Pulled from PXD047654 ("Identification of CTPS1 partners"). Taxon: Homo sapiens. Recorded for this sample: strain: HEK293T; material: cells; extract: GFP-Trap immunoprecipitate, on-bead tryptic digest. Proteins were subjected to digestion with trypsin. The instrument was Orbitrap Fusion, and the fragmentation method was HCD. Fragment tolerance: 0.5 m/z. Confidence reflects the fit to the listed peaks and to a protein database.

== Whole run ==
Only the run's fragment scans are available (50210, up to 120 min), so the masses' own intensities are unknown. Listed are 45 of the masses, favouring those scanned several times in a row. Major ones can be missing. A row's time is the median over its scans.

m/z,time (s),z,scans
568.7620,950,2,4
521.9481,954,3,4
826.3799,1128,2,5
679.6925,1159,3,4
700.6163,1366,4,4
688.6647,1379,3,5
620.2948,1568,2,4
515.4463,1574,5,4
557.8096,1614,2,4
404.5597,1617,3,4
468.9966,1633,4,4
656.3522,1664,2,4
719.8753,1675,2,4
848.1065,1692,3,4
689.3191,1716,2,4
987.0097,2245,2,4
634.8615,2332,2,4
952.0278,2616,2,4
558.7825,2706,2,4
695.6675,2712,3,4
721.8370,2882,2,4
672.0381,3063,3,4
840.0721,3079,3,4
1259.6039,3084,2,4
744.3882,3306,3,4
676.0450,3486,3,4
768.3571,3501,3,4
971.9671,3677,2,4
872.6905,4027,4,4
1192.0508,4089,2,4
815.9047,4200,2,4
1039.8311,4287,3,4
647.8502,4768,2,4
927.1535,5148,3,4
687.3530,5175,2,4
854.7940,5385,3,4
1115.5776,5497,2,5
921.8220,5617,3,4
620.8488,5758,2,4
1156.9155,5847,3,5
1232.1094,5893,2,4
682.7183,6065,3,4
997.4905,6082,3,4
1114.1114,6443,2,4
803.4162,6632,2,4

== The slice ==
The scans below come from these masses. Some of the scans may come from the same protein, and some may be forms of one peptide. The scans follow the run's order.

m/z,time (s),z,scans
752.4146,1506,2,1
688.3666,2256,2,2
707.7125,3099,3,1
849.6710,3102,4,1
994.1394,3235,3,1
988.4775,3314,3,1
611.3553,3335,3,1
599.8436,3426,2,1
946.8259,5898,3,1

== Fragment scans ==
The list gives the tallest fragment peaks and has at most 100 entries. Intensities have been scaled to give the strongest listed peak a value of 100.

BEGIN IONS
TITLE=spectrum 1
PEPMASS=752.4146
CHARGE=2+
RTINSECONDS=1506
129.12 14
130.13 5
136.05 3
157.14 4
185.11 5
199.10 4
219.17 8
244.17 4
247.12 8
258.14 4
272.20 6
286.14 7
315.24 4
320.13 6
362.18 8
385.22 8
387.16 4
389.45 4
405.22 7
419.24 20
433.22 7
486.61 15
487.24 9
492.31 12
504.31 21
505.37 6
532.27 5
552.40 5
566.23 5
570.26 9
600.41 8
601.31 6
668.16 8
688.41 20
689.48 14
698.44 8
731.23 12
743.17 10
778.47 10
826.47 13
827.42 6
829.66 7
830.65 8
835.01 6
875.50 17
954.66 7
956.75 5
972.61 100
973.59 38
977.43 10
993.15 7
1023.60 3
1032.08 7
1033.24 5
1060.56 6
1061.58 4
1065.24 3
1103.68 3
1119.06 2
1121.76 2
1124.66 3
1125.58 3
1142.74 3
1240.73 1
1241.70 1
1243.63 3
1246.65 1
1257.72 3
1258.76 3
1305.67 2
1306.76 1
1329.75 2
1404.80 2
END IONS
Ion assignments: 778.47 is y6; 875.50 is y7 +P; 972.61 is y8 +P; 486.61 is y8^2+; 1142.74 is y10 +GI; 1257.72 is y11 +D; 1404.80 is y12 +F; 247.12 is b2 +VF; 362.18 is b3 +D; 419.24 is b4 +G; 532.27 is b5 +I; 129.12 is y1-H2O; 258.14 is y2-NH3; 385.22 is y3-H2O; 954.66 is y8-H2O; 1124.66 is y10-H2O; 1240.73 is y11-NH3; 219.17 is a2; 504.31 is a5; 698.44 is a7; 1329.75 is a12; 743.17 is precursor-H2O^2+; 136.05 is Imm-Y; 973.59 is y8 13C; 1241.70 is y11-NH3 13C; 1258.76 is y11 13C
Sequences that fit:
1. VFDGIPPPYDKKK [99%]

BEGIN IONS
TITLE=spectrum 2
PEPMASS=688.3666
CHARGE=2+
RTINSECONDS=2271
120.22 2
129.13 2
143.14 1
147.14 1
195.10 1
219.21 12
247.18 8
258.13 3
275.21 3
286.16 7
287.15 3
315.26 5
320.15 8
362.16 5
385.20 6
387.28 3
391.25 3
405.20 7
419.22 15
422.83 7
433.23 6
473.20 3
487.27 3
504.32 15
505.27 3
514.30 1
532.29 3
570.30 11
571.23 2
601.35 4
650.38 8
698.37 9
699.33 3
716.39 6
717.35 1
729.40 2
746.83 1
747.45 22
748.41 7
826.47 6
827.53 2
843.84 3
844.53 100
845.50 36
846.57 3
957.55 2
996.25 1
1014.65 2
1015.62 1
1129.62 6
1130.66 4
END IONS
Against scan 1, this peptide measures about 128.10 Da lighter. Shared peaks include scan 1's b2, b3, b4 and b5. Moved by the same mass, divided by the ion's charge: scan 1's y6 to 650.38 (y5 here), y7 to 747.45 (y6 here), y8 to 844.53 (y7 here), y8^2+ to 422.83 (y7^2+ here), y10 to 1014.65 (y9 here).
Ion assignments: 147.14 is y1 +K; 275.21 is y2 +K; 650.38 is y5 +PYD; 747.45 is y6 +P; 844.53 is y7 +P; 422.83 is y7^2+; 957.55 is y8 +I; 1014.65 is y9 +G; 1129.62 is y10 +D; 247.18 is b2 +VF; 362.16 is b3 +D; 419.22 is b4 +G; 532.29 is b5 +I; 129.13 is y1-H2O; 258.13 is y2-NH3; 729.40 is y6-H2O; 826.47 is y7-H2O; 514.30 is b5-H2O; 219.21 is a2; 391.25 is a4; 504.32 is a5; 601.35 is a6; 698.37 is a7; 748.41 is y6 13C; 845.50 is y7 13C; 1015.62 is y9 13C; 1130.66 is y10 13C
Sequences that fit:
1. VFDGIPPPYDKK [99%]

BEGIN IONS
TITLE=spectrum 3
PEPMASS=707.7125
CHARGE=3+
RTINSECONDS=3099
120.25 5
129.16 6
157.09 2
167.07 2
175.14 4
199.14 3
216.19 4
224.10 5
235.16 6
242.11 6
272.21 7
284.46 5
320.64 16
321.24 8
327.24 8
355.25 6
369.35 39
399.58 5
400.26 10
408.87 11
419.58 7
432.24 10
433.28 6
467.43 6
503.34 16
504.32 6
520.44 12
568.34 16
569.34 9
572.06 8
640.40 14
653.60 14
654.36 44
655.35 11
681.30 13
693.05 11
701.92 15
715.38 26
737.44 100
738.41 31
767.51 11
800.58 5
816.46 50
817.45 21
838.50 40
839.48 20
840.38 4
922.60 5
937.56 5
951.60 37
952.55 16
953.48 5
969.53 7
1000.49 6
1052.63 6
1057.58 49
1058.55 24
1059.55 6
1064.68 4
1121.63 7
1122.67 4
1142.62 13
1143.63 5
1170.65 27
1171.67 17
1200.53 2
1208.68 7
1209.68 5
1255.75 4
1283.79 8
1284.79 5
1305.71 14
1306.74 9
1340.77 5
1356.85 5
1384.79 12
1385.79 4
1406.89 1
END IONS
Ion assignments: 175.14 is y1 +R; 432.24 is y4 +LGS; 503.34 is y5 +A; 640.40 is y6 +H; 320.64 is y6^2+; 737.44 is y7 +P; 369.35 is y7^2+; 838.50 is y8 +T; 951.60 is y9 +L; 1064.68 is y10 +I; 1121.63 is y11 +G; 1208.68 is y12 +S; 1305.71 is y13 +P; 653.60 is y13^2+; 1406.89 is y14 +T; 272.21 is b2 +RD; 400.26 is b3 +Q; 568.34 is b5 +PA; 715.38 is b6 +F; 816.46 is b7 +T; 408.87 is b7^2+; 1000.49 is b9 +PS; 1057.58 is b10 +G; 1170.65 is b11 +I; 1283.79 is b12 +L; 1384.79 is b13 +T; 693.05 is b13^2+; 157.09 is y1-H2O; 520.44 is b10-H2O^2+; 129.16 is a1; 701.92 is precursor-H2O^3+; 120.25 is Imm-F; 504.32 is y5 13C; 738.41 is y7 13C; 817.45 is b7 13C; 839.48 is y8 13C; 952.55 is y9 13C; 1058.55 is b10 13C; 1122.67 is y11 13C; 1171.67 is b11 13C; 1209.68 is y12 13C; 1284.79 is b12 13C; 1306.74 is y13 13C; 1385.79 is b13 13C
Sequences that fit:
1. RDQPAFTPSGILTPHALGSR [99%]

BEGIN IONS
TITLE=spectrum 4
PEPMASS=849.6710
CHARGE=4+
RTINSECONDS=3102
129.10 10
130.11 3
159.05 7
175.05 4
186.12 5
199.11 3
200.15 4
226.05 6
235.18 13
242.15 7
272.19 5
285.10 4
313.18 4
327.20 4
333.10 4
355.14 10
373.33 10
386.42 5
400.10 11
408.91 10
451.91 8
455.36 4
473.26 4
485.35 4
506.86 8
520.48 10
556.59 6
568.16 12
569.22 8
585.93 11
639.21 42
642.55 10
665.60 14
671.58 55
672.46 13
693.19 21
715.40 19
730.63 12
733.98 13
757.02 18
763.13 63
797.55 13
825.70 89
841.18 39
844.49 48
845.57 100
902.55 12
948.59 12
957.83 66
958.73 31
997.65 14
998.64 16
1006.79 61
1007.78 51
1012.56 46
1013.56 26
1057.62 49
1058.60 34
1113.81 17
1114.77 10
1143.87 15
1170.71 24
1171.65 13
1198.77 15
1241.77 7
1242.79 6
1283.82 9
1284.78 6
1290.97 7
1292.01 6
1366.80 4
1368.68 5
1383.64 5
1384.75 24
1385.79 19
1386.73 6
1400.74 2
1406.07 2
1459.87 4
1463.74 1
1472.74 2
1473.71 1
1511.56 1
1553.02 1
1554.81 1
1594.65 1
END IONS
Relative to scan 3, the neutral mass is about 1274.54 Da heavier. Shared peaks include that scan's b3, b6, b7^2+, b12, b13, b13^2+ and y1. Shifted by that mass, divided by the ion's charge: scan 3's y7^2+ to 1006.79 (y19^2+ here), y13^2+ to 1290.97 (y25^2+ here).
Ion assignments: 175.05 is y1 +R; 473.26 is y4 +SNP; 1012.56 is y10; 506.86 is y10^2+; 797.55 is y15^2+; 639.21 is y18^3+ +HAL; 1006.79 is y19^2+ +P; 671.58 is y19^3+; 1113.81 is y21^2+ +LT; 1198.77 is y23^2+ +GI; 1290.97 is y25^2+ +PS; 400.10 is b3 +RDQ; 715.40 is b6 +PAF; 408.91 is b7^2+ +T; 585.93 is b11^2+; 1283.82 is b12 +L; 642.55 is b12^2+; 1384.75 is b13 +T; 693.19 is b13^2+; 455.36 is y4-H2O; 997.65 is y19-H2O^2+; 520.48 is b10-H2O^2+; 1366.80 is b13-H2O; 1143.87 is b22-H3PO4^2+; 763.13 is b22-H3PO4^3+; 129.10 is a1; 957.83 is y18^2+ or y19-H3PO4^2+; 1013.56 is y10 13C; 1284.78 is b12 13C; 1385.79 is b13 13C
Sequences that fit:
1. RDQPAFTPSGILTPHALGSRNS[+79.9663]PGSQVASNPR [70%]
2. RDQPAFTPSGILTPHALGS[+79.9663]RNSPGSQVASNPR [25%]
Localization is not certain.

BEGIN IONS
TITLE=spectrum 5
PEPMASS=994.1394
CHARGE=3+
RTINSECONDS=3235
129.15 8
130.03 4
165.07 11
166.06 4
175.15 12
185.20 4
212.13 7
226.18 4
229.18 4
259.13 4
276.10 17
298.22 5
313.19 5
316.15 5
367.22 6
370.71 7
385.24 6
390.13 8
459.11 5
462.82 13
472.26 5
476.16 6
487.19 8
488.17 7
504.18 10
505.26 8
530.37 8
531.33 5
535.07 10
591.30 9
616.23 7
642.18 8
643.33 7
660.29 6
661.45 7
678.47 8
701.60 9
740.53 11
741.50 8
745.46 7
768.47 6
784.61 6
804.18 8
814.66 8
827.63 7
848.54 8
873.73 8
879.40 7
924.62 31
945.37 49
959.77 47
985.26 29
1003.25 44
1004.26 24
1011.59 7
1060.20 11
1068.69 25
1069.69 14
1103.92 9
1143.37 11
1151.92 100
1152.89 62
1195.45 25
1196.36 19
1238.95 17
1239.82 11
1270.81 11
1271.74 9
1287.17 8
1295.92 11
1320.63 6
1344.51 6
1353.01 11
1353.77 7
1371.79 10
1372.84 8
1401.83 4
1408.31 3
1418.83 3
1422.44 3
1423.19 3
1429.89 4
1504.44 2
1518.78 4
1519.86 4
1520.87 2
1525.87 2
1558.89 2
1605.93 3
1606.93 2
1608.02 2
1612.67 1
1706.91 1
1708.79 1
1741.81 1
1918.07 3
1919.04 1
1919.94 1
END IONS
Ion assignments: 175.15 is y1 +R; 530.37 is y5; 740.53 is y7 +PL; 370.71 is y7^2+; 827.63 is y8 +S; 924.62 is y9 +P; 462.82 is y9^2+; 1011.59 is y10 +S; 1068.69 is y11 +G; 535.07 is y11^2+; 1270.81 is y13 +SD; 1371.79 is y14 +T; 1518.78 is y15 +F; 1605.93 is y16 +S; 1706.91 is y17 +T; 959.77 is y19^2+ +PN[+0.9840]; 1003.25 is y20^2+ +S; 1060.20 is y21^2+ +I; 1103.92 is y22^2+ +S; 1151.92 is y23^2+ +P; 1195.45 is y24^2+ +S; 1238.95 is y25^2+ +S; 1353.01 is y27^2+ +NN; 945.37 is y28^3+ +Q; 276.10 is b2 +M[+15.9949]Q; 390.13 is b3 +N; 504.18 is b4 +N; 591.30 is b5 +S; 985.26 is b19^2+; 1287.17 is y26-H2O^2+; 1408.31 is y28-H2O^2+; 259.13 is b2-NH3; 487.19 is b4-NH3; 660.29 is b6-H2O; 1069.69 is y11 13C; 1271.74 is y13 13C; 1372.84 is y14 13C; 1519.86 is y15 13C; 1606.93 is y16 13C
Sequences that fit:
1. M[+15.9949]QNNSSPSISPN[+0.9840]TSFTSDGSPSPLGGIKR [85%]

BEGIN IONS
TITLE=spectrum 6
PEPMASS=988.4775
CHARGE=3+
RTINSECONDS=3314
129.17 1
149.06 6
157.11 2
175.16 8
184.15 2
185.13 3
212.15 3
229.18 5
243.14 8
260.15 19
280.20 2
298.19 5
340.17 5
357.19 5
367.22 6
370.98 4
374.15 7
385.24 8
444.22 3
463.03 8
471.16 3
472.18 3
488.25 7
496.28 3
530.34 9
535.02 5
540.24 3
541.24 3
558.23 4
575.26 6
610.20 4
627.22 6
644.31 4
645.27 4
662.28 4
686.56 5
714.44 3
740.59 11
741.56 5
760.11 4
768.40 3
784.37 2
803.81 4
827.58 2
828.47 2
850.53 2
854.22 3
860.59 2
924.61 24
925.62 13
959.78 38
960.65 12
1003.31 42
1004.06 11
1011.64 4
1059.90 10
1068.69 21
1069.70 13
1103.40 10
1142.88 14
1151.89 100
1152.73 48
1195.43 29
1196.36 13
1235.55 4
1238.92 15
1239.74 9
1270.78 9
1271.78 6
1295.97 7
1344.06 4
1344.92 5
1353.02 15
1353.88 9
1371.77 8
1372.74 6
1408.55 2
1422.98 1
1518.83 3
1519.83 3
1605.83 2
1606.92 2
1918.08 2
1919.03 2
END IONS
Compared with scan 5, the neutral mass is about 16.99 Da lighter. Shared peaks include that scan's y16, y19^2+, y20^2+, y21^2+, y23^2+, y24^2+, y25^2+ and y27^2+.
Ion assignments: 175.16 is y1 +R; 530.34 is y5; 740.59 is y7 +PL; 370.98 is y7^2+; 827.58 is y8 +S; 924.61 is y9 +P; 463.03 is y9^2+; 1011.64 is y10 +S; 1068.69 is y11 +G; 535.02 is y11^2+; 1270.78 is y13 +SD; 1371.77 is y14 +T; 686.56 is y14^2+; 1518.83 is y15 +F; 760.11 is y15^2+; 1605.83 is y16 +S; 854.22 is y17^2+ +T; 1918.08 is y19 +PN; 959.78 is y19^2+; 1003.31 is y20^2+ +S; 1059.90 is y21^2+ +I; 1103.40 is y22^2+ +S; 1151.89 is y23^2+ +P; 1195.43 is y24^2+ +S; 1238.92 is y25^2+ +S; 1295.97 is y26^2+ +N; 1353.02 is y27^2+ +N; 260.15 is b2 +MQ; 374.15 is b3 +N; 488.25 is b4 +N; 575.26 is b5 +S; 662.28 is b6 +S; 157.11 is y1-H2O; 1142.88 is y23-H2O^2+; 243.14 is b2-NH3; 357.19 is b3-NH3; 471.16 is b4-NH3; 558.23 is b5-NH3; 644.31 is b6-H2O; 714.44 is b14-H2O^2+; 741.56 is y7 13C; 925.62 is y9 13C; 1069.70 is y11 13C; 1271.78 is y13 13C; 1372.74 is y14 13C; 1519.83 is y15 13C; 1606.92 is y16 13C; 1919.03 is y19 13C
Sequences that fit:
1. MQNNSSPSISPNTSFTSDGSPSPLGGIKR [99%]

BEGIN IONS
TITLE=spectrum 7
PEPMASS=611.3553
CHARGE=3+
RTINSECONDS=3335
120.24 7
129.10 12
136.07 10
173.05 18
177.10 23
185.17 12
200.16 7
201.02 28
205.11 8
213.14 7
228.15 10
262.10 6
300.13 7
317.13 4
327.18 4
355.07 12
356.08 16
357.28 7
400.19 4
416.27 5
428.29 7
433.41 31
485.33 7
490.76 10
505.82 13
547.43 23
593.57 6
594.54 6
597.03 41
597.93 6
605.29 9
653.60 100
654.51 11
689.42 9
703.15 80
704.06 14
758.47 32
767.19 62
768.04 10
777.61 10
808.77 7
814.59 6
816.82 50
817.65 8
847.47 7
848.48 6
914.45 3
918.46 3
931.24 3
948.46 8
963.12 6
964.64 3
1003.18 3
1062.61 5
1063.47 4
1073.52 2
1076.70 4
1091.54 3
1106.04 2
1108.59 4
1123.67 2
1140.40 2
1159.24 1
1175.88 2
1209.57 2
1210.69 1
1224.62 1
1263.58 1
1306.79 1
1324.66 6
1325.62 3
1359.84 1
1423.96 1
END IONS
Ion assignments: 433.41 is y8^2+; 490.76 is y9^2+ +D; 547.43 is y10^2+ +L; 597.03 is y11^2+ +V; 653.60 is y12^2+ +L; 703.15 is y13^2+ +V; 767.19 is y14^2+ +Q; 816.82 is y15^2+ +V; 201.02 is b2 +AE; 300.13 is b3 +V; 428.29 is b4 +Q; 505.82 is y14-H2O^3+; 400.19 is a4; 173.05 is a2 or y3^2+; 605.29 is precursor-H2O^3+
Sequences that fit:
1. AEVQVLVLDGRGHLLGR [99%]

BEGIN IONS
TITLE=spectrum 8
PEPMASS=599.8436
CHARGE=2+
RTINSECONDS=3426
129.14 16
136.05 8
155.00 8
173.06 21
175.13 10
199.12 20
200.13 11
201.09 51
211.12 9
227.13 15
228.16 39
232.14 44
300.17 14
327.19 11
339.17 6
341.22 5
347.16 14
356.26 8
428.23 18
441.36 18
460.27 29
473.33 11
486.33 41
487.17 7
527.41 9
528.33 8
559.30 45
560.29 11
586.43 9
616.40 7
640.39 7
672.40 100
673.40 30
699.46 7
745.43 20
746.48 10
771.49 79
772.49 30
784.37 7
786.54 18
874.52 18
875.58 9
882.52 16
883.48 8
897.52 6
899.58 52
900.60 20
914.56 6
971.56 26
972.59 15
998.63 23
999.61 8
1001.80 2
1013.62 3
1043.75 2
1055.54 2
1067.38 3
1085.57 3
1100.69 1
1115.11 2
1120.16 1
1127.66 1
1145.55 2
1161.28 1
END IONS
Relative to scan 7, this peptide measures about 633.37 Da lighter. The peaks in common include that scan's b2, b3 and b4.
Ion assignments: 175.13 is y1 +R; 232.14 is y2 +G; 347.16 is y3 +D; 460.27 is y4 +L; 559.30 is y5 +V; 672.40 is y6 +L; 771.49 is y7 +V; 899.58 is y8 +Q; 998.63 is y9 +V; 1127.66 is y10 +E; 201.09 is b2 +AE; 300.17 is b3 +V; 428.23 is b4 +Q; 527.41 is b5 +V; 640.39 is b6 +L; 882.52 is y8-NH3; 441.36 is y8-H2O^2+; 173.06 is a2; 560.29 is y5 13C; 673.40 is y6 13C; 772.49 is y7 13C; 883.48 is y8-NH3 13C; 900.60 is y8 13C; 999.61 is y9 13C
Sequences that fit:
1. AEVQVLVLDGR [99%]

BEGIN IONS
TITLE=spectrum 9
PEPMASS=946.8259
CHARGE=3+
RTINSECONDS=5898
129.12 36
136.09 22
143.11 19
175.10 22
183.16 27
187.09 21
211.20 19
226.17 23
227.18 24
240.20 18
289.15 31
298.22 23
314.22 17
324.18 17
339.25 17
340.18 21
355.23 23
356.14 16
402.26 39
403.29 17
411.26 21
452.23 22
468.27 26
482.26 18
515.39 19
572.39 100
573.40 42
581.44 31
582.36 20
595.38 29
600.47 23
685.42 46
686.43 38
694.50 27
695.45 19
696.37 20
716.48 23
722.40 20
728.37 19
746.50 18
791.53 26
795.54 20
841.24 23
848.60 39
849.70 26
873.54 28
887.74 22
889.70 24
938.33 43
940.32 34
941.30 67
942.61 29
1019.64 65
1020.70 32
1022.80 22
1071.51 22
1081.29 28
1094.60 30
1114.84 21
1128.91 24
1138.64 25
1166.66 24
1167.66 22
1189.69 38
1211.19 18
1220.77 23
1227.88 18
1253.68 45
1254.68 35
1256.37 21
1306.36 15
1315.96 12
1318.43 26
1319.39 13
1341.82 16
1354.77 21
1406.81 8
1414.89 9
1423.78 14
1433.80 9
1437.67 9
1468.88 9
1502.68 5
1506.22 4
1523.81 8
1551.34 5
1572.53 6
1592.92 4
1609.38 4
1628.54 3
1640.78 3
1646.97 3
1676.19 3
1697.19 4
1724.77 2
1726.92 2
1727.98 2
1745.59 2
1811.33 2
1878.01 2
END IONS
Ion assignments: 175.10 is y1 +R; 289.15 is y2 +N; 402.26 is y3 +I; 515.39 is y4 +L; 572.39 is y5 +G; 685.42 is y6 +I; 848.60 is y7 +Y; 1019.64 is y9 +GN; 1166.66 is y10 +M[+15.9949]; 1253.68 is y11 +S; 1423.78 is y13 +GL; 1726.92 is y16 +SSE; 1022.80 is y19^2+ +TTN[+0.9840]; 355.23 is b4; 468.27 is b5 +L; 581.44 is b6 +L; 694.50 is b7 +L; 795.54 is b8 +T; 240.20 is b3-H2O; 1094.60 is b11-H2O; 143.11 is a2; 136.09 is Imm-Y; 573.40 is y5 13C; 849.70 is y7 13C; 1020.70 is y9 13C; 1167.66 is y10 13C; 1254.68 is y11 13C; 1727.98 is y16 13C
Sequences that fit:
1. AVSPLLLTTTN[+0.9840]SSEGLSM[+15.9949]GNYIGLINR [50%]
2. AVSPLLLTTTNSSEGLSM[+15.9949]GNYIGLINR selected as M+1 [30%]
3. AVSPLLLTTTNSSEGLSM[+15.9949]GN[+0.9840]YIGLINR [5%]

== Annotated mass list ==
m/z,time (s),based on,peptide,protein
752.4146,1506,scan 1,VFDGIPPPYDKKK,RPL13A (or a close relative)
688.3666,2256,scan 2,VFDGIPPPYDKK,RPL13A (or a close relative)
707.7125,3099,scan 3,RDQPAFTPSGILTPHALGSR,XRN2
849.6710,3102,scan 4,RDQPAFTPSGILTPHALGSRNS[+79.9663]PGSQVASNPR (site uncertain),XRN2
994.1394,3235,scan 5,M[+15.9949]QNNSSPSISPN[+0.9840]TSFTSDGSPSPLGGIKR,XRN2
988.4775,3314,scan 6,MQNNSSPSISPNTSFTSDGSPSPLGGIKR,XRN2
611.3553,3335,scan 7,AEVQVLVLDGRGHLLGR,RPL13A
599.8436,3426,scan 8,AEVQVLVLDGR,RPL13A
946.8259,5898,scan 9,AVSPLLLTTTN[+0.9840]SSEGLSM[+15.9949]GNYIGLINR (modification uncertain),EIF2AK2

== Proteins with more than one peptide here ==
- Scans 1, 2, 7 and 8: 4 peptides of Large ribosomal subunit protein uL13 (RPL13A, P40429). These scans cover residues 2-18 and 104-116 of its 203 residues. 2 of the peptides could also come from a close relative.
- Scans 3, 4, 5 and 6: 3 peptides of 5'-3' exoribonuclease 2 (XRN2, Q9H0D6). These scans cover residues 427-458 and 466-494 of its 950 residues.